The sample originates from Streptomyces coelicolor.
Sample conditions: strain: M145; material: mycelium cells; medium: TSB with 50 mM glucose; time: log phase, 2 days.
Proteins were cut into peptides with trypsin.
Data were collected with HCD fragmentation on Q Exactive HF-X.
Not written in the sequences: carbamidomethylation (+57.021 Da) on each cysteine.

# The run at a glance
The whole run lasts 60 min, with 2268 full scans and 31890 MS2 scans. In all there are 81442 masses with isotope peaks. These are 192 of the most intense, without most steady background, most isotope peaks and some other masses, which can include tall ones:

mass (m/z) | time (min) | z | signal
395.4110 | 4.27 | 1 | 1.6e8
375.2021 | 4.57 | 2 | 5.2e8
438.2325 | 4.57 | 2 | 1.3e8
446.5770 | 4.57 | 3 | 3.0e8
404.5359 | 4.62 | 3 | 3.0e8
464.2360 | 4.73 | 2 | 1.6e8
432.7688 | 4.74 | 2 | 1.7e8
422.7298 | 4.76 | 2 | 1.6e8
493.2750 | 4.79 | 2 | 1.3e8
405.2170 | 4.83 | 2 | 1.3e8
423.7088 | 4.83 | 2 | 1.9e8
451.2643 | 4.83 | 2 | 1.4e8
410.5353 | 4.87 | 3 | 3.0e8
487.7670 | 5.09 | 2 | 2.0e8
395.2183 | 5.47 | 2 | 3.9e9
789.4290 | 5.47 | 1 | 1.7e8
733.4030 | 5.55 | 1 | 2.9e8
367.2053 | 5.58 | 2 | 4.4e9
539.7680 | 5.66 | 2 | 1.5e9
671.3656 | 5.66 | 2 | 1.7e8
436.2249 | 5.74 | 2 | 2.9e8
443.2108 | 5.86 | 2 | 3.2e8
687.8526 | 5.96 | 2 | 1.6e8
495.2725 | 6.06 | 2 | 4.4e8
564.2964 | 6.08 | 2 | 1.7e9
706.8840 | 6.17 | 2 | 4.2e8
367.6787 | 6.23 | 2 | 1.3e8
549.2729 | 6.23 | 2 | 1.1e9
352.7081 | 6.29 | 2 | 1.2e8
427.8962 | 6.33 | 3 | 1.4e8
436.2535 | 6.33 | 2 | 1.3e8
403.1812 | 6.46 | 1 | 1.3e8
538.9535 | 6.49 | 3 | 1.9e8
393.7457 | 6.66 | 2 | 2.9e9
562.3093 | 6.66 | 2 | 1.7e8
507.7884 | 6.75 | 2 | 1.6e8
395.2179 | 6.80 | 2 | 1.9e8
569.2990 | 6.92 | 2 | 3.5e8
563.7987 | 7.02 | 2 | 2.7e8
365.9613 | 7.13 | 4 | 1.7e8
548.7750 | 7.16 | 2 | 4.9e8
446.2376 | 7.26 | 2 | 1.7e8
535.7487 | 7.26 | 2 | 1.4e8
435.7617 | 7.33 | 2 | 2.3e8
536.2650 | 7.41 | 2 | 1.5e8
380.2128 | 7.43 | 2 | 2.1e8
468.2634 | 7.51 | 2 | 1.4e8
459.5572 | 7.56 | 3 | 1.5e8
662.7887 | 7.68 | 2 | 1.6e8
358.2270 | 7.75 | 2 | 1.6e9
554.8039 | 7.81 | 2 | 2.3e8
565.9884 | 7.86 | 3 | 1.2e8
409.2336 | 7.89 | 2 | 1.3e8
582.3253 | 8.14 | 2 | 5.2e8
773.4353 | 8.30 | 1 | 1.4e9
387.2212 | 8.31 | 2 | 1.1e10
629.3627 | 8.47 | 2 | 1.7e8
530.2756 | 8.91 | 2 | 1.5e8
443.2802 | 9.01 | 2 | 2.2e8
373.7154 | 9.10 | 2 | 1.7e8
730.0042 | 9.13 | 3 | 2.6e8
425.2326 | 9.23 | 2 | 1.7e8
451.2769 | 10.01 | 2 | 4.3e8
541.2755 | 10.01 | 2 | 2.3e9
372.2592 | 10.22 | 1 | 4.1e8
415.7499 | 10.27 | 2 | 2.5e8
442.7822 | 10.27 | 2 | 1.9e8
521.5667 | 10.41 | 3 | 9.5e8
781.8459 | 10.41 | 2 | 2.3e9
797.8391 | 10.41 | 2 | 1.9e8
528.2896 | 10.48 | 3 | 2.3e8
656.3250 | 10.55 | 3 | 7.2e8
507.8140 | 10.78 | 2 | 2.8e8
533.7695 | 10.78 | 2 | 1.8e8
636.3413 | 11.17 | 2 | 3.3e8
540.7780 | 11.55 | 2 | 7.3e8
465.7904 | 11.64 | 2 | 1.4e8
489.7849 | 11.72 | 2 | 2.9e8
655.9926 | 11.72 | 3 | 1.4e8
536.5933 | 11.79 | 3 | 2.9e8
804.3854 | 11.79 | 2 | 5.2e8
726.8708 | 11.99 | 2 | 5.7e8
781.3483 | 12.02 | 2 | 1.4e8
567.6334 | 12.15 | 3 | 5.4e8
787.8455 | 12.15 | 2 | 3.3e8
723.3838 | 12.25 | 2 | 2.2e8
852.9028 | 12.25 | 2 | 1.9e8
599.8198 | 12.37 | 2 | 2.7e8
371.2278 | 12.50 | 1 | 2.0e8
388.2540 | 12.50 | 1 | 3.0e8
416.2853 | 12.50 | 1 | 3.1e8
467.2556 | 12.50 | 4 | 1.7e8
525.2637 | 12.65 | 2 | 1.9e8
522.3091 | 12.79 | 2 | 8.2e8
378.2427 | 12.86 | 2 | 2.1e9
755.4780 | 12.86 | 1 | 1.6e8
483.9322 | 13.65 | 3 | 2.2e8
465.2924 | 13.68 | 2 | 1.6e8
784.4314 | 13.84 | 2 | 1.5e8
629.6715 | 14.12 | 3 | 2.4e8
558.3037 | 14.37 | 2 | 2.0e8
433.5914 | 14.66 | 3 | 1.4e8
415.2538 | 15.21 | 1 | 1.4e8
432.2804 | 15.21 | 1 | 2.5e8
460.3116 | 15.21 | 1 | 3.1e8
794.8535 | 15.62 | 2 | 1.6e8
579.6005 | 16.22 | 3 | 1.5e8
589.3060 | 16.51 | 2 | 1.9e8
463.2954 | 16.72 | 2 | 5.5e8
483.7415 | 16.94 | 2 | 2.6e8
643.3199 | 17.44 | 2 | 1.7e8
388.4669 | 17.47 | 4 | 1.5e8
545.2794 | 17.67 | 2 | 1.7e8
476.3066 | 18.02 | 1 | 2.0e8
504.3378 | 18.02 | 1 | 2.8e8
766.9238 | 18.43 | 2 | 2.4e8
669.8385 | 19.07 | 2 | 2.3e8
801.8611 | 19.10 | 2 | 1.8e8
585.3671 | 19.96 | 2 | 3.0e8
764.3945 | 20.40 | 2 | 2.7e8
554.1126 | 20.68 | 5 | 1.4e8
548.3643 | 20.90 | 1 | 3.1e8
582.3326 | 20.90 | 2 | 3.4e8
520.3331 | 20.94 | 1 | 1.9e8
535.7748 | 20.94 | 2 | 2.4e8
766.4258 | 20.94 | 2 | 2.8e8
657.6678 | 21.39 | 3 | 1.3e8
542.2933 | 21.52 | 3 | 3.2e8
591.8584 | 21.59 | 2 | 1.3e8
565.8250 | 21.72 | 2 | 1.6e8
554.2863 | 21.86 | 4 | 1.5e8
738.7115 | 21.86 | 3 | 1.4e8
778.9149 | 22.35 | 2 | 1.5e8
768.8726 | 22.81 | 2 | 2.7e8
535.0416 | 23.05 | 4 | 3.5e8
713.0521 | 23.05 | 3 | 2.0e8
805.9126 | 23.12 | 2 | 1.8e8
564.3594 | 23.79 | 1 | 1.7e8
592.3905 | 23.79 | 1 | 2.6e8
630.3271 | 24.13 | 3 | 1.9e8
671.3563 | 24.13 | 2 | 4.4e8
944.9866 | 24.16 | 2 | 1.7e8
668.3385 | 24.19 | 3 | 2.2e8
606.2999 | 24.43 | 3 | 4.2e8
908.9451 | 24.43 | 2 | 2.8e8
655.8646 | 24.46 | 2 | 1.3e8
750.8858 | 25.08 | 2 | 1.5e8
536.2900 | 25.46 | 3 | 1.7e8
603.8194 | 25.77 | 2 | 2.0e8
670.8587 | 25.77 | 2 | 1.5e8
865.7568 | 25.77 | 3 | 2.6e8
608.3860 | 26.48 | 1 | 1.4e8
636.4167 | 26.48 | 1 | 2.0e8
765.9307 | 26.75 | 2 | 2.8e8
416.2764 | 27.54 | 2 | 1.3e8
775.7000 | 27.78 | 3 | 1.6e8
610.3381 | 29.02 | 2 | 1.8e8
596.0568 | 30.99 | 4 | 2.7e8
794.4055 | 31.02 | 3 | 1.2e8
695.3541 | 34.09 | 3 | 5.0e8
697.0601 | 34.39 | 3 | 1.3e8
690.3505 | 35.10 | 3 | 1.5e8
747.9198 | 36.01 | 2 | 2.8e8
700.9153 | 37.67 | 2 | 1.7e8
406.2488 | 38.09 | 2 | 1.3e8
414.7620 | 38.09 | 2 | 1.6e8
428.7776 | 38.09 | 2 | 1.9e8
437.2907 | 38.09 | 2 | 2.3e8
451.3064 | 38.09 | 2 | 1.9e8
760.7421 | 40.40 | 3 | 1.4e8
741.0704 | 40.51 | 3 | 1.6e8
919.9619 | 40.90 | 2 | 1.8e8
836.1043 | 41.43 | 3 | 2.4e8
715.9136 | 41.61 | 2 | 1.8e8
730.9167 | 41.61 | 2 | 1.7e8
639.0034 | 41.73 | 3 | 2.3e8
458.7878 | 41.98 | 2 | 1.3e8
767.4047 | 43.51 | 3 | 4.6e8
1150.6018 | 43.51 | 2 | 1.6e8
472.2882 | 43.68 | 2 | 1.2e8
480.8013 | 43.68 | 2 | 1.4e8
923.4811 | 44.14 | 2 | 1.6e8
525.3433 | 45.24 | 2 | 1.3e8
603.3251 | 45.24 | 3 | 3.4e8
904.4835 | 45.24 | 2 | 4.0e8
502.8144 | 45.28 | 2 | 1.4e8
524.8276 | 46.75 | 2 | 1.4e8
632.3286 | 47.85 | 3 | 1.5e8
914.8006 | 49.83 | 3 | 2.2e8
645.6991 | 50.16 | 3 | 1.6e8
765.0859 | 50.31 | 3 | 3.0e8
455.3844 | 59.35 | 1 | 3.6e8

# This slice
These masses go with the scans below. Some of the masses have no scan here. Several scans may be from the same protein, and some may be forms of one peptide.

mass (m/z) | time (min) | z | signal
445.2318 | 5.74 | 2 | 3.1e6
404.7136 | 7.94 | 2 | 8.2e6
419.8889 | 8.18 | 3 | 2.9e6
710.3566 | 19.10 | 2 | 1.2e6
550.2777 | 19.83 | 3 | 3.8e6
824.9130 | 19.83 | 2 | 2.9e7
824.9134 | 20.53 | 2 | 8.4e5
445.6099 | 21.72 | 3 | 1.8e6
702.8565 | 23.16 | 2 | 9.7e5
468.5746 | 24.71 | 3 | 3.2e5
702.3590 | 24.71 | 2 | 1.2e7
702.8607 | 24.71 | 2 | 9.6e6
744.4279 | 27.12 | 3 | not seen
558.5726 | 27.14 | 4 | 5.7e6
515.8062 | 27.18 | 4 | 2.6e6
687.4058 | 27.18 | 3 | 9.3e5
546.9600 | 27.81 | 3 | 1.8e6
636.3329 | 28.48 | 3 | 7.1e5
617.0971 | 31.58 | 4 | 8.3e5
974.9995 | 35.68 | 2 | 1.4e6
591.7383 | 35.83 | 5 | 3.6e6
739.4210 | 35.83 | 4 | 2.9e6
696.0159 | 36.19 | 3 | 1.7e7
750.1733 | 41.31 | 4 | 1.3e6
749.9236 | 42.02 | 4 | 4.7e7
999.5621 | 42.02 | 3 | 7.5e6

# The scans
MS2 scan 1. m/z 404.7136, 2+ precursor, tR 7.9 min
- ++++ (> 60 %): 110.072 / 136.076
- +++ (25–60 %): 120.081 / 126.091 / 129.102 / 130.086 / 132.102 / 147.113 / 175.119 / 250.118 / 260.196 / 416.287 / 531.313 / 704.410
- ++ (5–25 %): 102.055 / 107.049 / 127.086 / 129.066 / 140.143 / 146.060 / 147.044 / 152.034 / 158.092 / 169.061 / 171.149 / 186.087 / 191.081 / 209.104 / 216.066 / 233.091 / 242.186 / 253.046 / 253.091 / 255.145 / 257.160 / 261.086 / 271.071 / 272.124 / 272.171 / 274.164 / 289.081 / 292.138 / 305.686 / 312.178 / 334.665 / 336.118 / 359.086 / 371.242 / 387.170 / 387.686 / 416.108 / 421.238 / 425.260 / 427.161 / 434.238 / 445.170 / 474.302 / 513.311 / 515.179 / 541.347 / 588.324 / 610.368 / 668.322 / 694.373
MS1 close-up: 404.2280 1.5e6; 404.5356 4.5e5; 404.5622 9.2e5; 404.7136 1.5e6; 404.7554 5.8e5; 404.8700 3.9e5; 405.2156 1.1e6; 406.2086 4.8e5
Assignment: NYDGVLK
Match confidence: confident
Matched peaks:
147.113,y1 +K
260.196,y2 +L
416.287,y4 +GV
531.313,y5 +D
694.373,y6 +Y
129.102,y1-H2O
130.086,y1-NH3
242.186,y2-H2O
261.086,b2-NH3
250.118,a2
272.124,internal-DGV
336.118,internal-YDG
136.076,imm Y

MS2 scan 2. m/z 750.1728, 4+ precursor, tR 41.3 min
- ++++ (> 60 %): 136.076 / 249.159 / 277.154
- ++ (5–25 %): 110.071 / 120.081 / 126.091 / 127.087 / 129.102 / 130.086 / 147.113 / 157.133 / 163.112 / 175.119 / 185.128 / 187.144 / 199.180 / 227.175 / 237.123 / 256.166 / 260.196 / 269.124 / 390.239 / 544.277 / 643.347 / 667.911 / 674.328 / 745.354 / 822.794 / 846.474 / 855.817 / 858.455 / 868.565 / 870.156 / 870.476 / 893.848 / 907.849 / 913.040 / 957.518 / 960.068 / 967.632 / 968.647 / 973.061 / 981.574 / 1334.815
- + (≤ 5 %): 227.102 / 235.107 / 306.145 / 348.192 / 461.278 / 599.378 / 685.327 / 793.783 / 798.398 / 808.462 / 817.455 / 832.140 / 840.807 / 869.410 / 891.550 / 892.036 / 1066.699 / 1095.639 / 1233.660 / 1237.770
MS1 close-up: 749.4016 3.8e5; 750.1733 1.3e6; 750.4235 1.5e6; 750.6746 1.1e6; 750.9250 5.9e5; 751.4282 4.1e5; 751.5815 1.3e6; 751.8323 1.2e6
Assignment: YLLAASFGNVHGVYK[+43.0058]PGNVVLRPELLK
Match confidence: likely
Matched peaks:
147.113,y1 +K
260.196,y2 +L
187.144,y3^2+ +L
599.378,y5 +PE
868.565,y7 +LR
967.632,y8 +V
1066.699,y9 +V
1237.770,y11 +GN
1334.815,y12 +P
667.911,y12^2+
913.040,y16^2+
981.574,y17^2+ +H
793.783,y21^3+
822.794,y22^3+ +S
846.474,y23^3+ +A
870.156,y24^3+ +A
907.849,y25^3+ +L
277.154,b2 +YL
390.239,b3 +L
461.278,b4 +A
129.102,y1-H2O
130.086,y1-NH3
973.061,y17-NH3^2+
249.159,a2
157.133,internal-LA-CO
185.128,internal-LA
199.180,internal-LL-CO
227.102,internal-PE
227.175,internal-LL
235.107,internal-SF
256.166,internal-LAA
269.124,internal-PGN
306.145,internal-ASF
110.071,imm H
120.081,imm F
136.076,imm Y

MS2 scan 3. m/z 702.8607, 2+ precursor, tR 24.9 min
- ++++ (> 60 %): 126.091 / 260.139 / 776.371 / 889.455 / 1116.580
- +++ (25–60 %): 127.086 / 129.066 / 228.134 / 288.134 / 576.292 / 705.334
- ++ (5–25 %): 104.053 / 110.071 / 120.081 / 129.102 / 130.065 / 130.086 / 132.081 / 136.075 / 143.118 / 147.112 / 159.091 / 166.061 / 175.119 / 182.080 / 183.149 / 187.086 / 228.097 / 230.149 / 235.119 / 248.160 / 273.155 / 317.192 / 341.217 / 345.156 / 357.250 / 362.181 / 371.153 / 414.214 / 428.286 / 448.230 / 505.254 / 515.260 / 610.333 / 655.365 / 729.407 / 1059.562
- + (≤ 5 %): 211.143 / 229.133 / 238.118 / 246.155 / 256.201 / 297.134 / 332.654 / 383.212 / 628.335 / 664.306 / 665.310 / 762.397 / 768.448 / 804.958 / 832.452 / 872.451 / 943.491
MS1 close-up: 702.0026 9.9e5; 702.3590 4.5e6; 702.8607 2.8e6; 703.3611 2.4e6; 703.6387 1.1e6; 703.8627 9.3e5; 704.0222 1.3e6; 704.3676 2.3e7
Assignment: TWGK[+42.0106]LAEAGMAAR isolated at M+1
Match confidence: confident
Matched peaks:
175.119,y1 +R
246.155,y2 +A
317.192,y3 +A
448.230,y4 +M
505.254,y5 +G
576.292,y6 +A
705.334,y7 +E
776.371,y8 +A
889.455,y9 +L
1059.562,y10 +K[+42.0106]
1116.580,y11 +G
288.134,b2 +TW
345.156,b3 +G
515.260,b4 +K[+42.0106]
610.333,b5-H2O
260.139,a2
129.066,internal-AG
228.134,internal-GK[+42.0106]
341.217,internal-GK[+42.0106]L
414.214,internal-WGK[+42.0106]
104.053,imm M
126.091,imm K(ac)-NH3
143.118,imm K(ac)
159.091,imm W

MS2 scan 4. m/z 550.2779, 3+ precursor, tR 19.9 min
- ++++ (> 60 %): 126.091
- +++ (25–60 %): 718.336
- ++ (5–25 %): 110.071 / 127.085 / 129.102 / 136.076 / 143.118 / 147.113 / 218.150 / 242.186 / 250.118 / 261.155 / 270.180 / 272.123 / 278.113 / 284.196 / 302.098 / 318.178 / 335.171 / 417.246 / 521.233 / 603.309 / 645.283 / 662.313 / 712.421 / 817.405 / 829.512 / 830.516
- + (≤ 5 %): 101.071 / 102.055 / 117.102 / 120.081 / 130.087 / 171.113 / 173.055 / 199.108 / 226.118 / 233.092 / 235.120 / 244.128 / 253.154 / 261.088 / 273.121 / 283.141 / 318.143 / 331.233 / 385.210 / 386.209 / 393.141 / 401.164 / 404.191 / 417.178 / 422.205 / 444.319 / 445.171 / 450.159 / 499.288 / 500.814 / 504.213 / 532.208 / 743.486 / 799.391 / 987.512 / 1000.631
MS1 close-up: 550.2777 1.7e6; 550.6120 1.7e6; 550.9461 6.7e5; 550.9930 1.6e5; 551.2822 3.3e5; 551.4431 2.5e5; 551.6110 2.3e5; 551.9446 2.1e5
Assignment: NYDGVLK[+42.0106]VDGEVGNK
Match confidence: confident
Matched peaks:
147.113,y1 +K
261.155,y2 +N
318.178,y3 +G
417.246,y4 +V
603.309,y6 +GE
718.336,y7 +D
817.405,y8 +V
987.512,y9 +K[+42.0106]
278.113,b2 +NY
393.141,b3 +D
450.159,b4 +G
662.313,b6 +VL
129.102,y1-H2O
130.087,y1-NH3
244.128,y2-NH3
799.391,y8-H2O
261.088,b2-NH3
532.208,b5-NH3
645.283,b6-NH3
250.118,a2
270.180,internal-GVL
272.123,internal-DGV
302.098,internal-DGE
385.210,internal-K[+42.0106]VD
401.164,internal-VDGE
102.055,imm E
126.091,imm K(ac)-NH3
136.076,imm Y
143.118,imm K(ac)

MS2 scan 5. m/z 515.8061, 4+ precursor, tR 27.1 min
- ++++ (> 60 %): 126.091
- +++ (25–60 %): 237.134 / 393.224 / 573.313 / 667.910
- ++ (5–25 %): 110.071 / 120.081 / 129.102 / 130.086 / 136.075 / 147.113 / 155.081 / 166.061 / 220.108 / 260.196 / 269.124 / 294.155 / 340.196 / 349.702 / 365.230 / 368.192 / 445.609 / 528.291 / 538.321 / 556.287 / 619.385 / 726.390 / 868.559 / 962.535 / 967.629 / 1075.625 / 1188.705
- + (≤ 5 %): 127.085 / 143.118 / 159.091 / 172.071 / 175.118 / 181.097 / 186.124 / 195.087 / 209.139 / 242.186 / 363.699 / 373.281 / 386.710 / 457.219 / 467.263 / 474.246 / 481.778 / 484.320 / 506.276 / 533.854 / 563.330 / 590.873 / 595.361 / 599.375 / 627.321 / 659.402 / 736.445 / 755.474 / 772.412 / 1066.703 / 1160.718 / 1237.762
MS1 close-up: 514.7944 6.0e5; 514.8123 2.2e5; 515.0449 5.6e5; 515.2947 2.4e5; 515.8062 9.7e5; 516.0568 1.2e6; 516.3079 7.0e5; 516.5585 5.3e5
Assignment: VHGVYK[+42.0106]PGNVVLRPELLK
Match confidence: confident
Matched peaks:
147.113,y1 +K
260.196,y2 +L
373.281,y3 +L
599.375,y5 +PE
755.474,y6 +R
868.559,y7 +L
967.629,y8 +V
484.320,y8^2+
1066.703,y9 +V
533.854,y9^2+
590.873,y10^2+ +N
1237.762,y11 +G
619.385,y11^2+
667.910,y12^2+ +P
445.609,y12^3+
237.134,b2 +VH
294.155,b3 +G
393.224,b4 +V
556.287,b5 +Y
726.390,b6 +K[+42.0106]
363.699,b6^2+
129.102,y1-H2O
130.086,y1-NH3
242.186,y2-H2O
659.402,y12-NH3^2+
209.139,a2
365.230,a4
528.291,a5
127.085,internal-PG-CO
155.081,internal-PG
172.071,internal-GN
195.087,internal-HG
269.124,internal-PGN
368.192,internal-PGNV
457.219,internal-HGVY
467.263,internal-PGNVV
110.071,imm H
126.091,imm K(ac)-NH3
136.075,imm Y
143.118,imm K(ac)

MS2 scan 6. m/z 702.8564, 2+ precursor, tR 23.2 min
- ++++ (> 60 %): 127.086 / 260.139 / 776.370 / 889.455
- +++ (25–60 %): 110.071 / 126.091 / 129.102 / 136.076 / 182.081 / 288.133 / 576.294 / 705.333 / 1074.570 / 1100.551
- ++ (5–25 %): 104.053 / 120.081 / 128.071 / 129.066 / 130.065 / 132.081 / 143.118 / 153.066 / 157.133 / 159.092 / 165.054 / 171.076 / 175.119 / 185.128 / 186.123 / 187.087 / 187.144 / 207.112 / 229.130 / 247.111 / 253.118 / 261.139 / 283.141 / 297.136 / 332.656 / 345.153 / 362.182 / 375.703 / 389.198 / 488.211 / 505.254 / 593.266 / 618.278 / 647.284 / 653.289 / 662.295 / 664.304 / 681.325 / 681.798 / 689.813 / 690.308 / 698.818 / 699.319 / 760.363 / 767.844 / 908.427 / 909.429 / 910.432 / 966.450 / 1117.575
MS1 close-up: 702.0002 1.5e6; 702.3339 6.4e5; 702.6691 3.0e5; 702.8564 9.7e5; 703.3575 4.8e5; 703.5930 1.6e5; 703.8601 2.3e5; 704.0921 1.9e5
Assignment: TWGK[+43.0058]LAEAGMAAR
Match confidence: probable
Matched peaks:
175.119,y1 +R
505.254,y5
576.294,y6 +A
705.333,y7 +E
776.370,y8 +A
889.455,y9 +L
1117.575,y11 +GK[+43.0058]
288.133,b2 +TW
345.153,b3 +G
229.130,y2-NH3
1100.551,y11-NH3
260.139,a2
104.053,imm M
159.092,imm W

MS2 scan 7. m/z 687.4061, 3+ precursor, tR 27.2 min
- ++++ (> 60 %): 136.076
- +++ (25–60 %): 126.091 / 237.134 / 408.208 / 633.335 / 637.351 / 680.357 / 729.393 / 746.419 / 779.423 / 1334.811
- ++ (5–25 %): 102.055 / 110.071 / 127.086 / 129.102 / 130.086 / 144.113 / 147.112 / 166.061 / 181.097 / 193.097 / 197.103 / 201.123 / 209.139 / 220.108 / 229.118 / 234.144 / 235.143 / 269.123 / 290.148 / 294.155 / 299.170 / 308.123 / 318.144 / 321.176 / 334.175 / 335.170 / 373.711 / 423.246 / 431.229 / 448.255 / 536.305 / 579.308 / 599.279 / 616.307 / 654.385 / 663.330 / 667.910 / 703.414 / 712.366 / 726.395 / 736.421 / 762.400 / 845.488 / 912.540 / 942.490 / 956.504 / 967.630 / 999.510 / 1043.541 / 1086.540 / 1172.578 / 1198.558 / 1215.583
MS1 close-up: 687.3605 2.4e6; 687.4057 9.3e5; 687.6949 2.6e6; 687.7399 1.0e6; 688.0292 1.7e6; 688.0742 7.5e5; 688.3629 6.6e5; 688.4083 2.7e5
The same neutral mass as scan 5, at another charge and at about the same time. Recurring here: scan 5's b2, b3, b6, y1, y8 and y12^2+.
Assignment: VHGVYK[+42.0106]PGNVVLRPELLK
Match confidence: likely
Matched peaks:
147.112,y1 +K
967.630,y8
1334.811,y12
667.910,y12^2+
912.540,y16^2+
654.385,y17^3+ +H
237.134,b2 +VH
294.155,b3 +G
726.395,b6 +VYK[+42.0106]
129.102,y1-H2O
130.086,y1-NH3
209.139,a2
269.123,internal-PGN
431.229,internal-YK[+42.0106]P
102.055,imm E
110.071,imm H
126.091,imm K(ac)-NH3
136.076,imm Y

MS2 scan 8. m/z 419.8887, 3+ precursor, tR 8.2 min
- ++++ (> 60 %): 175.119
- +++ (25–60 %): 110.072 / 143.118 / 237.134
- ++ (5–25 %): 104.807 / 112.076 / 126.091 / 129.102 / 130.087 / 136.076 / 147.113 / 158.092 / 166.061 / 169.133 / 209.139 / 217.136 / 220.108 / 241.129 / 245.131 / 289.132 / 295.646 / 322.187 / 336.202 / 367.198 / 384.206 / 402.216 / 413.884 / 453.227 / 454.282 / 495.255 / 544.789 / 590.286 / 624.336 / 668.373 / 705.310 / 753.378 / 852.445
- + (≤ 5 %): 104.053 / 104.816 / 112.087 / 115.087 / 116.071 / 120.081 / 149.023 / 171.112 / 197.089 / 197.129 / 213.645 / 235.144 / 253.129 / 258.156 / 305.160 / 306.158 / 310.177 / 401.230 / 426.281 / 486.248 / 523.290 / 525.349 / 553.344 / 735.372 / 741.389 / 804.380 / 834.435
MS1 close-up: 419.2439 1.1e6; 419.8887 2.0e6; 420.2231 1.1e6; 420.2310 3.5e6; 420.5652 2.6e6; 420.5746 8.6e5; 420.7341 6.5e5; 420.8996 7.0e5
Assignment: TRPVVDHMFR
Match confidence: confident
Matched peaks:
175.119,y1 +R
322.187,y2 +F
453.227,y3 +M
590.286,y4 +H
295.646,y4^2+
705.310,y5 +D
804.380,y6 +V
258.156,b2 +TR
454.282,b4 +PV
553.344,b5 +V
668.373,b6 +D
158.092,y1-NH3
305.160,y2-NH3
241.129,b2-NH3
426.281,a4
525.349,a5
413.884,precursor-H2O^3+
169.133,internal-PV-CO
197.129,internal-PV
104.053,imm M
110.072,imm H
112.087,imm R-NH3
120.081,imm F

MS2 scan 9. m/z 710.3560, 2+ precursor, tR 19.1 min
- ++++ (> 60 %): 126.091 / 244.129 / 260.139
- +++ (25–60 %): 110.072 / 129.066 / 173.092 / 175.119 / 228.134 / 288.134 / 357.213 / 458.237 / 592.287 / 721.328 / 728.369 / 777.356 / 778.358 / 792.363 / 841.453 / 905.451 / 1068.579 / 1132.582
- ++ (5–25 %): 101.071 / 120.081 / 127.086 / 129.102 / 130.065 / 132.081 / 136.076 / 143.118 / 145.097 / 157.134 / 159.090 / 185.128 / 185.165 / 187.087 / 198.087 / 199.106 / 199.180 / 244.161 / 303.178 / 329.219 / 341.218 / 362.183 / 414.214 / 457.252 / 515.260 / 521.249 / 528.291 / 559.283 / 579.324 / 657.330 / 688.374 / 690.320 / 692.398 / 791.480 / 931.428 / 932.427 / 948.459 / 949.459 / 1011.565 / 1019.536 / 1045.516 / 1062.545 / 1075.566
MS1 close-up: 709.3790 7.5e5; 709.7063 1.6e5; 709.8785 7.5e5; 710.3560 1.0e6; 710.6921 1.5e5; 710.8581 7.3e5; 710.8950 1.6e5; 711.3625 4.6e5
Against scan 6, this peptide measures about 15.00 Da heavier. Shared peaks include that scan's b2 and y1. Shifted by that mass: that scan's y11 to 1132.582.
Assignment: TWGK[+42.0106]LAEAGM[+15.9949]AAR
Match confidence: confident
Matched peaks:
175.119,y1 +R
521.249,y5
592.287,y6 +A
721.328,y7 +E
792.363,y8 +A
905.451,y9 +L
1132.582,y11 +GK[+42.0106]
288.134,b2 +TW
515.260,b4 +GK[+42.0106]
457.252,y5-CH4SO
528.291,y6-CH4SO
657.330,y7-CH4SO
728.369,y8-CH4SO
841.453,y9-CH4SO
1068.579,y11-CH4SO
260.139,a2
341.218,internal-GK[+42.0106]L
414.214,internal-WGK[+42.0106]
126.091,imm K(ac)-NH3
143.118,imm K(ac)
159.090,imm W

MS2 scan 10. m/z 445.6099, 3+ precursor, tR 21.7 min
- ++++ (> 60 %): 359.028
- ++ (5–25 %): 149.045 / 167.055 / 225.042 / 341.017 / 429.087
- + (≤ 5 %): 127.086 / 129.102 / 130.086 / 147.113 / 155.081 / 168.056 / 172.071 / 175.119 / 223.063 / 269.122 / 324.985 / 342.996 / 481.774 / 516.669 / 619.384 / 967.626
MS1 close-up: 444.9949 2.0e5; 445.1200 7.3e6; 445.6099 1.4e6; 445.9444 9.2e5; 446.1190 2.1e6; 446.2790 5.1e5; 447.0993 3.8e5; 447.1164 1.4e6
Compared with scan 5, the neutral mass is about 725.39 Da lighter. Shared peaks include scan 5's y1, y8 and y11^2+.
Assignment: PGNVVLRPELLK
Match confidence: probable
Matched peaks:
147.113,y1 +K
967.626,y8
619.384,y11^2+ +GNV
155.081,b2 +PG
269.122,b3 +N
481.774,b9^2+
129.102,y1-H2O
130.086,y1-NH3
127.086,a2

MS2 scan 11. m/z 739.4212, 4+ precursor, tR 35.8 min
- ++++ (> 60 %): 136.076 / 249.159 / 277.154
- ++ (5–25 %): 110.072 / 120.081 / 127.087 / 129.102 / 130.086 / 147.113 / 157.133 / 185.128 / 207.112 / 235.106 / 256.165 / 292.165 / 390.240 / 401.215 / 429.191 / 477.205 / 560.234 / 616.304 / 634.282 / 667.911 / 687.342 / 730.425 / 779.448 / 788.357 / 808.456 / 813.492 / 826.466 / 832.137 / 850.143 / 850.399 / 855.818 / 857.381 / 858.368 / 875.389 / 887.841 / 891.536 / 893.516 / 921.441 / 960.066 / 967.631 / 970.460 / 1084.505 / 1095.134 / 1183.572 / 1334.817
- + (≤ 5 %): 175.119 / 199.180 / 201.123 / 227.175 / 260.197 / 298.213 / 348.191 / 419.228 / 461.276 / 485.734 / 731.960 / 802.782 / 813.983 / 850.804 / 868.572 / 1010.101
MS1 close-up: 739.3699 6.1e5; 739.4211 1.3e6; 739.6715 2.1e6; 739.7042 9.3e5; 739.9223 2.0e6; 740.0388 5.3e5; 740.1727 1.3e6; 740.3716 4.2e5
Compared with scan 5, this peptide measures about 894.46 Da heavier. The peaks in common include scan 5's y1, y2, y8 and y12^2+.
Assignment: YLLAASFGNVHGVYKPGNVVLRPELLK
Match confidence: confident
Matched peaks:
147.113,y1 +K
260.197,y2 +L
967.631,y8
1334.817,y12
667.911,y12^2+
731.960,y13^2+ +K
813.492,y14^2+ +Y
891.536,y16^2+ +GV
960.066,y17^2+ +H
1095.134,y20^2+ +GNV
730.425,y20^3+
779.448,y21^3+ +F
808.456,y22^3+ +S
832.137,y23^3+ +A
855.818,y24^3+ +A
893.516,y25^3+ +L
277.154,b2 +YL
390.240,b3 +L
461.276,b4 +A
129.102,y1-H2O
130.086,y1-NH3
249.159,a2
157.133,internal-LA-CO
185.128,internal-LA
199.180,internal-LL-CO
207.112,internal-SF-CO
227.175,internal-LL
235.106,internal-SF
256.165,internal-LAA
292.165,internal-YK
298.213,internal-LLA
110.072,imm H
120.081,imm F
136.076,imm Y

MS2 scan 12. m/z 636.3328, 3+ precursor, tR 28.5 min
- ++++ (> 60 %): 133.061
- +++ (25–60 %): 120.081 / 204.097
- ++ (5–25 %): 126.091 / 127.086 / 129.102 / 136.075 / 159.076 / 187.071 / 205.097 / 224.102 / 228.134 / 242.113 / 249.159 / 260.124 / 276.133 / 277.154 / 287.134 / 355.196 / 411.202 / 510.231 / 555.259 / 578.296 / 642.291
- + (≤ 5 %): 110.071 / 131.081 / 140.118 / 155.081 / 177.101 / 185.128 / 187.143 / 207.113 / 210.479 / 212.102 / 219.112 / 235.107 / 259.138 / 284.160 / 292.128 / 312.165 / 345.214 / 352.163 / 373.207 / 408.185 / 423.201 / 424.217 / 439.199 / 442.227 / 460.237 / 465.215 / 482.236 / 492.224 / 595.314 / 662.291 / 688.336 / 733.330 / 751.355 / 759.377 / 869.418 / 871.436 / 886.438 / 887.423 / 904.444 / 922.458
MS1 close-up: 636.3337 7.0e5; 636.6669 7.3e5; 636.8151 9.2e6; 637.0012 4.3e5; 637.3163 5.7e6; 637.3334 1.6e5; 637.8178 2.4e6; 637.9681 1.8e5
Assignment: YLLAASFGNVHGVYKPGN
Match confidence: possible
Matched peaks:
133.061,y1 +N
287.134,y3 +PG
578.296,y5 +YK
871.436,y8 +HGV
688.336,y13^2+
759.377,y15^2+ +AA
277.154,b2 +YL
249.159,a2
127.086,internal-PG-CO
131.081,internal-AS-CO
155.081,internal-PG
159.076,internal-AS
177.101,internal-FG-CO
185.128,internal-LA
205.097,internal-FG
207.113,internal-SF-CO
235.107,internal-SF
292.128,internal-SFG
110.071,imm H
120.081,imm F
136.075,imm Y

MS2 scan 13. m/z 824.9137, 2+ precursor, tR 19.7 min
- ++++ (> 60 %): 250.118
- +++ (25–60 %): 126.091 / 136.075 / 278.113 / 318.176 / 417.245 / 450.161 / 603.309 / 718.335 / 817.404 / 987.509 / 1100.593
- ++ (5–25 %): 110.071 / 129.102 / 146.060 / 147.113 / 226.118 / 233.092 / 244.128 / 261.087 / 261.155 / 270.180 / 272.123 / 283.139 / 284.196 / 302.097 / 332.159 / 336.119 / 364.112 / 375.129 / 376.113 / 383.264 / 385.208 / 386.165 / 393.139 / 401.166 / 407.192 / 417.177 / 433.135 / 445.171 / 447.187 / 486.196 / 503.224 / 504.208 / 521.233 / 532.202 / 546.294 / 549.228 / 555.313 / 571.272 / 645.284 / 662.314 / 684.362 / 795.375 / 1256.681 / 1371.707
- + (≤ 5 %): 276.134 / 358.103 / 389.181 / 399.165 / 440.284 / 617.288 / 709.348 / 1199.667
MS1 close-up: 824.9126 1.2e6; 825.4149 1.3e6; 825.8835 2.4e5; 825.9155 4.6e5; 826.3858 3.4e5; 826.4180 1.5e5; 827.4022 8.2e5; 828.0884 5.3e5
Same neutral mass as scan 4, at another charge and at about the same time. Recurring here: scan 4's y1, y2, y3, y4, y6, y7, y8 and y9.
Assignment: NYDGVLK[+42.0106]VDGEVGNK
Match confidence: confident
Matched peaks:
147.113,y1 +K
261.155,y2 +N
318.176,y3 +G
417.245,y4 +V
603.309,y6 +GE
718.335,y7 +D
817.404,y8 +V
987.509,y9 +K[+42.0106]
1100.593,y10 +L
1199.667,y11 +V
1256.681,y12 +G
1371.707,y13 +D
278.113,b2 +NY
393.139,b3 +D
450.161,b4 +G
549.228,b5 +V
662.314,b6 +L
129.102,y1-H2O
244.128,y2-NH3
261.087,b2-NH3
375.129,b3-H2O
376.113,b3-NH3
433.135,b4-NH3
532.202,b5-NH3
645.284,b6-NH3
250.118,a2
521.233,a5
270.180,internal-K[+42.0106]V
272.123,internal-DGV
284.196,internal-LK[+42.0106]
302.097,internal-DGE
336.119,internal-YDG
383.264,internal-VLK[+42.0106]
385.208,internal-K[+42.0106]VD
401.166,internal-VDGE
440.284,internal-GVLK[+42.0106]
126.091,imm K(ac)-NH3
136.075,imm Y

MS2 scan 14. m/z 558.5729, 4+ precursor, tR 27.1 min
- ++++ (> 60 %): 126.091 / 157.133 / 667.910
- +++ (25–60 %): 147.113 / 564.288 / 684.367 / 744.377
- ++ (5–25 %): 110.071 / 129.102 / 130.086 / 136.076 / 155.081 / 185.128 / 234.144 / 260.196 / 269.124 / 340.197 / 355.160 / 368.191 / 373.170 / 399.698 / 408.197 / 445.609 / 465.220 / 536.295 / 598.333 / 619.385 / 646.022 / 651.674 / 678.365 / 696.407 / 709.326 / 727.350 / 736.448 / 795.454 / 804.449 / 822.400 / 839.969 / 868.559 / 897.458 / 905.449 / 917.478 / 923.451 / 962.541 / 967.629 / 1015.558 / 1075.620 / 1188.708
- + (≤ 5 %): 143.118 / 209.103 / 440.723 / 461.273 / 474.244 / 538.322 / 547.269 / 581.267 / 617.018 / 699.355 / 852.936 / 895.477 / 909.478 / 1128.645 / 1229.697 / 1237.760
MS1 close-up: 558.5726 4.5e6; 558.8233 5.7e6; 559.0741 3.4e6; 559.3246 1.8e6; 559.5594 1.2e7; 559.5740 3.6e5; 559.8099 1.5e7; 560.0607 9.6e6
Relative to scan 5, the neutral mass is about 171.07 Da heavier. Shared peaks include scan 5's y1, y2, y7, y8, y11, y11^2+, y12^2+ and y12^3+. Moved by the same mass: that scan's b2 to 408.197 (b4 here), b3 to 465.220 (b5 here), b4 to 564.288 (b6 here), b5 to 727.350 (b7 here), b6 to 897.458 (b8 here).
Assignment: GNVHGVYK[+42.0106]PGNVVLRPELLK
Match confidence: confident
Matched peaks:
147.113,y1 +K
260.196,y2 +L
868.559,y7
967.629,y8 +V
1237.760,y11 +GNV
619.385,y11^2+
667.910,y12^2+ +P
445.609,y12^3+
408.197,b4
465.220,b5 +G
564.288,b6 +V
727.350,b7 +Y
897.458,b8 +K[+42.0106]
129.102,y1-H2O
130.086,y1-NH3
440.723,b8-NH3^2+
536.295,a6
699.355,a7
269.124,internal-PGN
368.191,internal-PGNV
110.071,imm H
126.091,imm K(ac)-NH3
136.076,imm Y
143.118,imm K(ac)

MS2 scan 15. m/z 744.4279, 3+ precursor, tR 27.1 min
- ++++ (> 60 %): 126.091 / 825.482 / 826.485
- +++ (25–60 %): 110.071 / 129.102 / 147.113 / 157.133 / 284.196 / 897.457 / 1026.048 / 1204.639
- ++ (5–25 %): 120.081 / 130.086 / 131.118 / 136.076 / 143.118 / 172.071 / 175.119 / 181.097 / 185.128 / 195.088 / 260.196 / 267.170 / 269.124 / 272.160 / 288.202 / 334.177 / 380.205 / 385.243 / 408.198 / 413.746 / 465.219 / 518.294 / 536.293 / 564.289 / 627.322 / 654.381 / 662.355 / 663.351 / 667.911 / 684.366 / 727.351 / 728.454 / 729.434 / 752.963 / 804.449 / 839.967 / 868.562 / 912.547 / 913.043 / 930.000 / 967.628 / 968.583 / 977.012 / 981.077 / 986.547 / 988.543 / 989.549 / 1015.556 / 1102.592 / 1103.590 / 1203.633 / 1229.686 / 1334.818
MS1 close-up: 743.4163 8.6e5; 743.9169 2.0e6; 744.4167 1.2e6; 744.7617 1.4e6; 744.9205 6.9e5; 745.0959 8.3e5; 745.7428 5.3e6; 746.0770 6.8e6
The same neutral mass as scan 14, in a different charge state and at about the same time. Recurring here: scan 14's b6, b7, b8, y1, y2, y7, y8 and y12^2+.
Assignment: GNVHGVYK[+42.0106]PGNVVLRPELLK
Match confidence: confident
Matched peaks:
147.113,y1 +K
260.196,y2 +L
868.562,y7
967.628,y8 +V
1334.818,y12
667.911,y12^2+
752.963,y13^2+ +K[+42.0106]
912.547,y16^2+ +GVY
981.077,y17^2+ +H
654.381,y17^3+
172.071,b2 +GN
408.198,b4 +VH
465.219,b5 +G
564.289,b6 +V
727.351,b7 +Y
897.457,b8 +K[+42.0106]
930.000,b17^2+
986.547,b18^2+ +L
129.102,y1-H2O
130.086,y1-NH3
825.482,y14-H2O^2+
380.205,a4
536.293,a6
269.124,internal-PGN
110.071,imm H
126.091,imm K(ac)-NH3
136.076,imm Y
143.118,imm K(ac)
913.043,y16^2+ iso1

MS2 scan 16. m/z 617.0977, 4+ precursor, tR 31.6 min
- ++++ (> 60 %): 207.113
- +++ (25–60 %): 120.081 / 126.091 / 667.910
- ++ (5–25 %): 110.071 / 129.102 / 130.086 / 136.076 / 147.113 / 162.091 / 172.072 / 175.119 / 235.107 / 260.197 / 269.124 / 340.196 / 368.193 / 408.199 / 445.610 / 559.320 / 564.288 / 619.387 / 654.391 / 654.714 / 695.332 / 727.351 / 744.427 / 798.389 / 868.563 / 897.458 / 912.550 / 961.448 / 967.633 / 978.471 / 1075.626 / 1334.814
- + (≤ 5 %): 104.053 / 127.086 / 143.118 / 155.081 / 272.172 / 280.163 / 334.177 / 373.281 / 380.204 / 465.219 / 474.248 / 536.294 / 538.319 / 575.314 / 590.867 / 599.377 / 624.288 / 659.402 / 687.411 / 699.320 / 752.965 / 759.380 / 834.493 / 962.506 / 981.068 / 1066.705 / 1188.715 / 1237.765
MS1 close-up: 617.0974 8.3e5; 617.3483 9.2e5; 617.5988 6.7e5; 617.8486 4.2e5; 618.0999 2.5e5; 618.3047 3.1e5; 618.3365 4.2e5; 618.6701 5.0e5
Compared with scan 14, this peptide measures about 234.10 Da heavier. Recurring here: scan 14's y1, y2, y7, y8, y11, y11^2+, y12^2+ and y12^3+. Shifted by that mass: that scan's b5 to 699.320 (b7 here), b6 to 798.389 (b8 here), b7 to 961.448 (b9 here).
Assignment: SFGNVHGVYK[+42.0106]PGNVVLRPELLK
Match confidence: confident
Matched peaks:
147.113,y1 +K
260.197,y2 +L
373.281,y3 +L
599.377,y5 +PE
868.563,y7 +LR
967.633,y8 +V
1066.705,y9 +V
590.867,y10^2+ +N
1237.765,y11 +G
619.387,y11^2+
1334.814,y12 +P
667.910,y12^2+
445.610,y12^3+
752.965,y13^2+ +K[+42.0106]
834.493,y14^2+ +Y
912.550,y16^2+ +GV
981.068,y17^2+ +H
654.391,y17^3+
687.411,y18^3+ +V
744.427,y20^3+ +GN
235.107,b2 +SF
699.320,b7
798.389,b8 +V
961.448,b9 +Y
129.102,y1-H2O
130.086,y1-NH3
659.402,y12-NH3^2+
624.288,b6-H2O
207.113,a2
127.086,internal-PG-CO
155.081,internal-PG
172.072,internal-GN
269.124,internal-PGN
334.177,internal-YK[+42.0106]
368.193,internal-PGNV
408.199,internal-GNVH
110.071,imm H
120.081,imm F
126.091,imm K(ac)-NH3
136.076,imm Y
143.118,imm K(ac)

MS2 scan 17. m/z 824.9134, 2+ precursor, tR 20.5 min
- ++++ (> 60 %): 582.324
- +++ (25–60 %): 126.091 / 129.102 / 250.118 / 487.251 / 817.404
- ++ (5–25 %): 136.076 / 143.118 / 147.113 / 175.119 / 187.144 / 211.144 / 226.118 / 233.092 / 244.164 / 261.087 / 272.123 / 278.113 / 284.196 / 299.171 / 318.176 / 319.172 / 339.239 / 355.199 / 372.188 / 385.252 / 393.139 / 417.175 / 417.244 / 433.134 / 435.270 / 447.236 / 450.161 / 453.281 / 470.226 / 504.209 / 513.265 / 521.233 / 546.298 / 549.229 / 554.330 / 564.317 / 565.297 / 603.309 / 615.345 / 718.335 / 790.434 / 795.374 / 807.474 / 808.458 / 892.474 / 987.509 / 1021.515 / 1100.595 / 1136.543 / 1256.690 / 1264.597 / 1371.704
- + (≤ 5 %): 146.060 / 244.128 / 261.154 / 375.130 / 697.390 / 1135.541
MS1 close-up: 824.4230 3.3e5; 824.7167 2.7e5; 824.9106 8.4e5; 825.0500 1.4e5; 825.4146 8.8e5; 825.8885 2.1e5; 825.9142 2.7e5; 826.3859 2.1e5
Same neutral mass as scan 4, in a different charge state. Shared peaks include scan 4's y1, y2, y3, y4, y6, y7, y8 and y9.
Assignment: NYDGVLK[+42.0106]VDGEVGNK
Match confidence: confident
Matched peaks:
147.113,y1 +K
261.154,y2 +N
318.176,y3 +G
417.244,y4 +V
603.309,y6 +GE
718.335,y7 +D
817.404,y8 +V
987.509,y9 +K[+42.0106]
1100.595,y10 +L
1256.690,y12 +GV
1371.704,y13 +D
278.113,b2 +NY
393.139,b3 +D
450.161,b4 +G
549.229,b5 +V
129.102,y1-H2O
244.128,y2-NH3
261.087,b2-NH3
375.130,b3-H2O
433.134,b4-NH3
250.118,a2
521.233,a5
272.123,internal-DGV
126.091,imm K(ac)-NH3
136.076,imm Y
143.118,imm K(ac)

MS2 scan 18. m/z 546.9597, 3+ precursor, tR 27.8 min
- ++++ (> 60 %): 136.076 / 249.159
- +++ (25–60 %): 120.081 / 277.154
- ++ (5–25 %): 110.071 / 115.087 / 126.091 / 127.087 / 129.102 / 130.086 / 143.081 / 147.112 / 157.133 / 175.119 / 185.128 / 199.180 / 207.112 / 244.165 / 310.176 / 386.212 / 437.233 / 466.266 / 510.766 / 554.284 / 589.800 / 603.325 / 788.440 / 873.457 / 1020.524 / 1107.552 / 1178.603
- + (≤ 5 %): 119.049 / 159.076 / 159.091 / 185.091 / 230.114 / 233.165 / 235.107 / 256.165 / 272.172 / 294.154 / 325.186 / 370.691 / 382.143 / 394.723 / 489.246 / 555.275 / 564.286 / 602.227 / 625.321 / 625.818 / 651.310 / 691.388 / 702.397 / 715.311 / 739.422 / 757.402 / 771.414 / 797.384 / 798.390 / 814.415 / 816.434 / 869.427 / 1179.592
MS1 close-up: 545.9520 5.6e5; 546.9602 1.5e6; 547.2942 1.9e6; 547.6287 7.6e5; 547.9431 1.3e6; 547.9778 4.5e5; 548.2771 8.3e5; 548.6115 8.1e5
Compared with scan 11, this peptide measures about 1315.80 Da lighter. Shared peaks include scan 11's b2 and y1. Shifted by that mass, divided by the ion's charge: scan 11's y20^2+ to 437.233 (y8^2+ here).
Assignment: YLLAASFGNVHGVYK
Match confidence: confident
Matched peaks:
147.112,y1 +K
310.176,y2 +Y
466.266,y4 +GV
603.325,y5 +H
702.397,y6 +V
816.434,y7 +N
873.457,y8 +G
437.233,y8^2+
1020.524,y9 +F
510.766,y9^2+
1107.552,y10 +S
554.284,y10^2+
1178.603,y11 +A
589.800,y11^2+
625.321,y12^2+ +A
277.154,b2 +YL
129.102,y1-H2O
130.086,y1-NH3
249.159,a2
115.087,internal-AA-CO
143.081,internal-AA
157.133,internal-LA-CO
159.076,internal-AS
185.128,internal-LA
207.112,internal-SF-CO
230.114,internal-AAS
235.107,internal-SF
256.165,internal-LAA
294.154,internal-VHG
110.071,imm H
120.081,imm F
136.076,imm Y
625.818,y12^2+ iso1

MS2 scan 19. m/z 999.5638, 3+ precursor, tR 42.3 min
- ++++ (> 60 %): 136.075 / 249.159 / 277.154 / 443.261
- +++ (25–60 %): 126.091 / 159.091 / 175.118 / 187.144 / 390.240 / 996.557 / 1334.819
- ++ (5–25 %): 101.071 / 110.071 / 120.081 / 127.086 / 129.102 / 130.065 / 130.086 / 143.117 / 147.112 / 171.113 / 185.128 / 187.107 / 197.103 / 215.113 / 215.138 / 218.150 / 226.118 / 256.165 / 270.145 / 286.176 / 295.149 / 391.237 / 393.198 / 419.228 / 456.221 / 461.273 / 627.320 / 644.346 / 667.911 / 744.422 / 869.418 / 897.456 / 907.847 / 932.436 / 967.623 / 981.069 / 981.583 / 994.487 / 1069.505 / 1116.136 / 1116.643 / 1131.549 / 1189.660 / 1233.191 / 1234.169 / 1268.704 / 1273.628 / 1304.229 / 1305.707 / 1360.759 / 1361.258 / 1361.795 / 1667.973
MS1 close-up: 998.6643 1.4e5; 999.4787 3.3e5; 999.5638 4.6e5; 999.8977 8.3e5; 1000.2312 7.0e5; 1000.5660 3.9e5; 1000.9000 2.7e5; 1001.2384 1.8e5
Relative to scan 11, this peptide measures about 42.01 Da heavier. The peaks in common include that scan's b2, b3, b4, y1, y8, y12 and y12^2+. Moved by the same mass, divided by the ion's charge: that scan's y17^2+ to 981.069, y20^2+ to 1116.136.
Assignment: YLLAASFGNVHGVYK[+42.0106]PGNVVLRPELLK
Match confidence: probable
Matched peaks:
147.112,y1 +K
187.144,y3^2+ +LL
967.623,y8
1334.819,y12
667.911,y12^2+
1667.973,y14 +YK[+42.0106]
981.069,y17^2+ +HGV
1116.136,y20^2+ +GNV
1189.660,y21^2+ +F
1233.191,y22^2+ +S
1268.704,y23^2+ +A
1304.229,y24^2+ +A
1360.759,y25^2+ +L
277.154,b2 +YL
390.240,b3 +L
461.273,b4 +A
129.102,y1-H2O
130.086,y1-NH3
443.261,b4-H2O
249.159,a2
185.128,internal-LA
256.165,internal-LAA
110.071,imm H
120.081,imm F
126.091,imm K(ac)-NH3
136.075,imm Y
143.117,imm K(ac)
1116.643,y20^2+ iso1
1361.258,y25^2+ iso1

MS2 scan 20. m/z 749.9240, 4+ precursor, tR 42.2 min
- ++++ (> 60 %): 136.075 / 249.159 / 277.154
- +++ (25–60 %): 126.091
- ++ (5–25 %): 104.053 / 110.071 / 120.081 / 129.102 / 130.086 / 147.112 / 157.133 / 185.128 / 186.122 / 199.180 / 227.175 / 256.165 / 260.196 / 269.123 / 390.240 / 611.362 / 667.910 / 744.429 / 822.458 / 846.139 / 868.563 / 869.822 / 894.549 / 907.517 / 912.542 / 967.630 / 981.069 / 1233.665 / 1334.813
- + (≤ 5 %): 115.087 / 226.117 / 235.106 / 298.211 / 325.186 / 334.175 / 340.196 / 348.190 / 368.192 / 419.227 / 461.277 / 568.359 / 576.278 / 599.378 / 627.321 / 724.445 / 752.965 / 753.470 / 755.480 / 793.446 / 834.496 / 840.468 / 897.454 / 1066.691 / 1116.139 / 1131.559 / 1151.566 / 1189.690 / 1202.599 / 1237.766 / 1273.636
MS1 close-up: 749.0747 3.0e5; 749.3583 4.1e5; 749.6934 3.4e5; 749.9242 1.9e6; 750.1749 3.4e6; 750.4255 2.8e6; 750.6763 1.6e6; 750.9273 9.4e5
Same neutral mass as scan 19, in a different charge state and at about the same time. Recurring here: scan 19's b3, b4, y1, y8, y12, y12^2+, y17^2+ and y20^2+.
Assignment: YLLAASFGNVHGVYK[+42.0106]PGNVVLRPELLK
Match confidence: confident
Matched peaks:
147.112,y1 +K
260.196,y2 +L
599.378,y5 +PEL
755.480,y6 +R
868.563,y7 +L
967.630,y8 +V
1066.691,y9 +V
1237.766,y11 +GN
1334.813,y12 +P
667.910,y12^2+
752.965,y13^2+ +K[+42.0106]
834.496,y14^2+ +Y
912.542,y16^2+ +GV
981.069,y17^2+ +H
1116.139,y20^2+ +GNV
744.429,y20^3+
1189.690,y21^2+ +F
793.446,y21^3+
822.458,y22^3+ +S
846.139,y23^3+ +A
869.822,y24^3+ +A
907.517,y25^3+ +L
277.154,b2 +YL
390.240,b3 +L
461.277,b4 +A
129.102,y1-H2O
130.086,y1-NH3
249.159,a2
157.133,internal-LA-CO
185.128,internal-LA
199.180,internal-LL-CO
227.175,internal-LL
235.106,internal-SF
256.165,internal-LAA
269.123,internal-PGN
298.211,internal-LLA
325.186,internal-K[+42.0106]PG
334.175,internal-YK[+42.0106]
368.192,internal-PGNV
110.071,imm H
120.081,imm F
126.091,imm K(ac)-NH3
136.075,imm Y
753.470,y13^2+ iso1

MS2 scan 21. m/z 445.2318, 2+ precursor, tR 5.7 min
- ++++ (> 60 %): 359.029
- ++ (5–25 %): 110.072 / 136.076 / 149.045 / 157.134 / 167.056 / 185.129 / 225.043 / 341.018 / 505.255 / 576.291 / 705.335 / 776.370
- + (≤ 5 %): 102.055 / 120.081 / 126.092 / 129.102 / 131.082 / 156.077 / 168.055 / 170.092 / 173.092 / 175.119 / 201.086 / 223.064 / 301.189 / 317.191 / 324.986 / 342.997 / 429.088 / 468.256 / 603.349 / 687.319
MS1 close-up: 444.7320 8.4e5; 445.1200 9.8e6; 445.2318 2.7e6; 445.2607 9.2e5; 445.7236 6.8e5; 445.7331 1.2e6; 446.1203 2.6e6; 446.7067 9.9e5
Against scan 6, this peptide measures about 515.25 Da lighter. Shared peaks include that scan's y1, y5, y6, y7 and y8.
Assignment: LAEAGMAAR
Match confidence: confident
Matched peaks:
175.119,y1 +R
317.191,y3 +AA
505.255,y5 +GM
576.291,y6 +A
705.335,y7 +E
776.370,y8 +A
185.129,b2 +LA
687.319,y7-H2O
157.134,a2
102.055,imm E

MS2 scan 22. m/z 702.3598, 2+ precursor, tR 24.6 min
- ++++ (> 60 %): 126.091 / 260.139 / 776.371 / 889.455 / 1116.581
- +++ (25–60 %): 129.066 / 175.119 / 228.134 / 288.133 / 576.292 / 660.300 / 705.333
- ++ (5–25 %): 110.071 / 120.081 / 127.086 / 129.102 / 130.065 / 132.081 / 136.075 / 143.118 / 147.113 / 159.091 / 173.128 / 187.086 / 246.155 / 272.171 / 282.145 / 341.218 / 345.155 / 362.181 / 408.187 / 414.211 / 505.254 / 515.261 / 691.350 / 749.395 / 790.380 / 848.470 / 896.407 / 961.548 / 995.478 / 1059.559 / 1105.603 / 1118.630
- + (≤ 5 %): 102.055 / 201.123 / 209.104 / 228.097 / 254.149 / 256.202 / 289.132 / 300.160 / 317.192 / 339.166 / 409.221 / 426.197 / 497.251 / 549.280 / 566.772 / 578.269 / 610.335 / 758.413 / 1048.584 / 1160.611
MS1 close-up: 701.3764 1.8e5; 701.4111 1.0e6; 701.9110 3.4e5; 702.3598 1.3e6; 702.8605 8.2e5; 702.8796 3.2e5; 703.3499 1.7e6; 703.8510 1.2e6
Compared with scan 9, this peptide measures about 15.99 Da lighter. Recurring here: that scan's b2, b4 and y1. Moved by the same mass: scan 9's y5 to 505.254, y6 to 576.292, y7 to 705.333, y8 to 776.371, y9 to 889.455.
Assignment: TWGK[+42.0106]LAEAGMAAR
Match confidence: confident
Matched peaks:
175.119,y1 +R
246.155,y2 +A
317.192,y3 +A
505.254,y5 +GM
576.292,y6 +A
705.333,y7 +E
776.371,y8 +A
889.455,y9 +L
1059.559,y10 +K[+42.0106]
1116.581,y11 +G
288.133,b2 +TW
345.155,b3 +G
515.261,b4 +K[+42.0106]
497.251,b4-H2O
610.335,b5-H2O
260.139,a2
129.066,internal-AG
228.134,internal-GK[+42.0106]
341.218,internal-GK[+42.0106]L
414.211,internal-WGK[+42.0106]
102.055,imm E
126.091,imm K(ac)-NH3
143.118,imm K(ac)
159.091,imm W

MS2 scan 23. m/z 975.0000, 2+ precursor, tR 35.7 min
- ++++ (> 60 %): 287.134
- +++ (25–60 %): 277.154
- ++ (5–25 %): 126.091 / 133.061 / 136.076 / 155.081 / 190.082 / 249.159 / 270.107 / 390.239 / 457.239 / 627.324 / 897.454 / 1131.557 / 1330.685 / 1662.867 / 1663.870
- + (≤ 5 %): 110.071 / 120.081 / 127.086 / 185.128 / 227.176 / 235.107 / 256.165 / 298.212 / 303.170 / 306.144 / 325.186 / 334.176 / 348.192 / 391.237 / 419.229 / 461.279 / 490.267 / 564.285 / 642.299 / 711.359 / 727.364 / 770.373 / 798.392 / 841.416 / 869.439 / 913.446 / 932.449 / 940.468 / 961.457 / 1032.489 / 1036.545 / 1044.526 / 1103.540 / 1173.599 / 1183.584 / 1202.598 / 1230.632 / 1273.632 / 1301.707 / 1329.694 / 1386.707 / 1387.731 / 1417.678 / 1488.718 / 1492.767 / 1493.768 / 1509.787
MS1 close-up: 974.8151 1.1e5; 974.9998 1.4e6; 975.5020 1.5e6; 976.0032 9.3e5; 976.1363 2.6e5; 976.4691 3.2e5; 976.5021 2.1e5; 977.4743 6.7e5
Relative to scan 20, the neutral mass is about 1047.68 Da lighter. Recurring here: that scan's b2, b3 and b4. Shifted by that mass: that scan's y11 to 190.082 (y2 here), y12 to 287.134 (y3 here).
Assignment: YLLAASFGNVHGVYK[+42.0106]PGN
Match confidence: confident
Matched peaks:
133.061,y1 +N
190.082,y2 +G
287.134,y3 +P
457.239,y4 +K[+42.0106]
913.446,y8
1183.584,y11 +GNV
1417.678,y13 +SF
1488.718,y14 +A
277.154,b2 +YL
390.239,b3 +L
461.279,b4 +A
1036.545,b10
1173.599,b11 +H
1230.632,b12 +G
1329.694,b13 +V
1492.767,b14 +Y
1662.867,b15 +K[+42.0106]
270.107,y3-NH3
249.159,a2
1301.707,a13
127.086,internal-PG-CO
155.081,internal-PG
185.128,internal-LA
227.176,internal-LL
235.107,internal-SF
256.165,internal-LAA
298.212,internal-LLA
306.144,internal-ASF
325.186,internal-K[+42.0106]PG
334.176,internal-YK[+42.0106]
490.267,internal-GVYK[+42.0106]
110.071,imm H
120.081,imm F
126.091,imm K(ac)-NH3
136.076,imm Y
1493.768,b14 iso1
1663.870,b15 iso1

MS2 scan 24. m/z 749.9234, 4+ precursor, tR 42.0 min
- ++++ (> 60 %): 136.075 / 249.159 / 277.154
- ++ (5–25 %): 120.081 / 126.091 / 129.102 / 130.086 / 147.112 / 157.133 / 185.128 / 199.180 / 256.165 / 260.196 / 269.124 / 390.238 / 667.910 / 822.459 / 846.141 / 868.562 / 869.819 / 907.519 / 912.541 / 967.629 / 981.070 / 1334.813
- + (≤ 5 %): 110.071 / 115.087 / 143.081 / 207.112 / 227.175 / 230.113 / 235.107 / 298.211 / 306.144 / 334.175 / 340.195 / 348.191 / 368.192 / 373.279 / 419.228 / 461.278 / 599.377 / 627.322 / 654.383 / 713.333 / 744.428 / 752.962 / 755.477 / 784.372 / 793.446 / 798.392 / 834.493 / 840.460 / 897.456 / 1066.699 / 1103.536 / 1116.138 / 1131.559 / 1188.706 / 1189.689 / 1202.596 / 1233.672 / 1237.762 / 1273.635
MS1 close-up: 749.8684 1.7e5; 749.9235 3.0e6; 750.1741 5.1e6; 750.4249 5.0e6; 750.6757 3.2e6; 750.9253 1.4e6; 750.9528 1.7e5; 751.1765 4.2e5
The same precursor as scan 20 and at about the same time. Shared peaks include scan 20's y17^2+, y20^2+, y20^3+, y21^3+, y22^3+, y23^3+, y24^3+ and y25^3+.
Assignment: YLLAASFGNVHGVYK[+42.0106]PGNVVLRPELLK
Match confidence: confident
Matched peaks:
147.112,y1 +K
260.196,y2 +L
373.279,y3 +L
599.377,y5 +PE
755.477,y6 +R
868.562,y7 +L
967.629,y8 +V
1066.699,y9 +V
1237.762,y11 +GN
1334.813,y12 +P
667.910,y12^2+
752.962,y13^2+ +K[+42.0106]
834.493,y14^2+ +Y
912.541,y16^2+ +GV
981.070,y17^2+ +H
654.383,y17^3+
1116.138,y20^2+ +GNV
744.428,y20^3+
793.446,y21^3+ +F
822.459,y22^3+ +S
846.141,y23^3+ +A
869.819,y24^3+ +A
907.519,y25^3+ +L
277.154,b2 +YL
390.238,b3 +L
461.278,b4 +A
129.102,y1-H2O
130.086,y1-NH3
249.159,a2
115.087,internal-AA-CO
143.081,internal-AA
157.133,internal-LA-CO
185.128,internal-LA
199.180,internal-LL-CO
207.112,internal-SF-CO
227.175,internal-LL
230.113,internal-AAS
235.107,internal-SF
256.165,internal-LAA
269.124,internal-PGN
298.211,internal-LLA
306.144,internal-ASF
334.175,internal-YK[+42.0106]
368.192,internal-PGNV
110.071,imm H
120.081,imm F
126.091,imm K(ac)-NH3
136.075,imm Y

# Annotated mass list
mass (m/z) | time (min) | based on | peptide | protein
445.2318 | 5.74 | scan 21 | LAEAGMAAR | fba
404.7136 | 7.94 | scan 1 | NYDGVLK | fba
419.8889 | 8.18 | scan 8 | TRPVVDHMFR | fba
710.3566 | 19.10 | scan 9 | TWGK[+42.0106]LAEAGM[+15.9949]AAR | fba
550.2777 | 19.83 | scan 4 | NYDGVLK[+42.0106]VDGEVGNK | fba
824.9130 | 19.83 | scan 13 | NYDGVLK[+42.0106]VDGEVGNK | fba
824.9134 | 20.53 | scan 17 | NYDGVLK[+42.0106]VDGEVGNK | fba
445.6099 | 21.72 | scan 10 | PGNVVLRPELLK | fba
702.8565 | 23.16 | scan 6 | TWGK[+43.0058]LAEAGMAAR | fba
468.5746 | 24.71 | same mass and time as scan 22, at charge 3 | TWGK[+42.0106]LAEAGMAAR | fba
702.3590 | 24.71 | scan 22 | TWGK[+42.0106]LAEAGMAAR | fba
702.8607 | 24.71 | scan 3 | TWGK[+42.0106]LAEAGMAAR isolated at M+1 | fba
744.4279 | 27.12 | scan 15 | GNVHGVYK[+42.0106]PGNVVLRPELLK | fba
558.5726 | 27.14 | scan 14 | GNVHGVYK[+42.0106]PGNVVLRPELLK | fba
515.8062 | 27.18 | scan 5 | VHGVYK[+42.0106]PGNVVLRPELLK | fba
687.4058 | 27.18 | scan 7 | VHGVYK[+42.0106]PGNVVLRPELLK (uncertain) | fba, if the peptide is right
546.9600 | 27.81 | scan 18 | YLLAASFGNVHGVYK | fba
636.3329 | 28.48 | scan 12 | YLLAASFGNVHGVYKPGN (only a guess) | fba, if the peptide is right
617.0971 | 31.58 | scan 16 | SFGNVHGVYK[+42.0106]PGNVVLRPELLK | fba
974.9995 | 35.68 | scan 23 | YLLAASFGNVHGVYK[+42.0106]PGN | fba
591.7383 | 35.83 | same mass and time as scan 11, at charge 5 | YLLAASFGNVHGVYKPGNVVLRPELLK | fba
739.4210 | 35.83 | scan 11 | YLLAASFGNVHGVYKPGNVVLRPELLK | fba
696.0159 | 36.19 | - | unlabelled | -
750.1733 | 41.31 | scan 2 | YLLAASFGNVHGVYK[+43.0058]PGNVVLRPELLK (uncertain) | fba, if the peptide is right
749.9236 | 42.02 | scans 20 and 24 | YLLAASFGNVHGVYK[+42.0106]PGNVVLRPELLK | fba
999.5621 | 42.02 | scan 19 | YLLAASFGNVHGVYK[+42.0106]PGNVVLRPELLK | fba

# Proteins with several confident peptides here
- Scans 1, 3, 4, 5, 6, 8, 9, 10, 11, 13, 14, 15, 16, 17, 18, 19, 20, 21, 22, 23 and 24: 12 peptides of Fructose-bisphosphate aldolase (fba, Q9X8R6). These scans cover residues 202-228, 284-308 and 315-327 of its 343 residues. Scans 2, 7 and 12 may belong here too.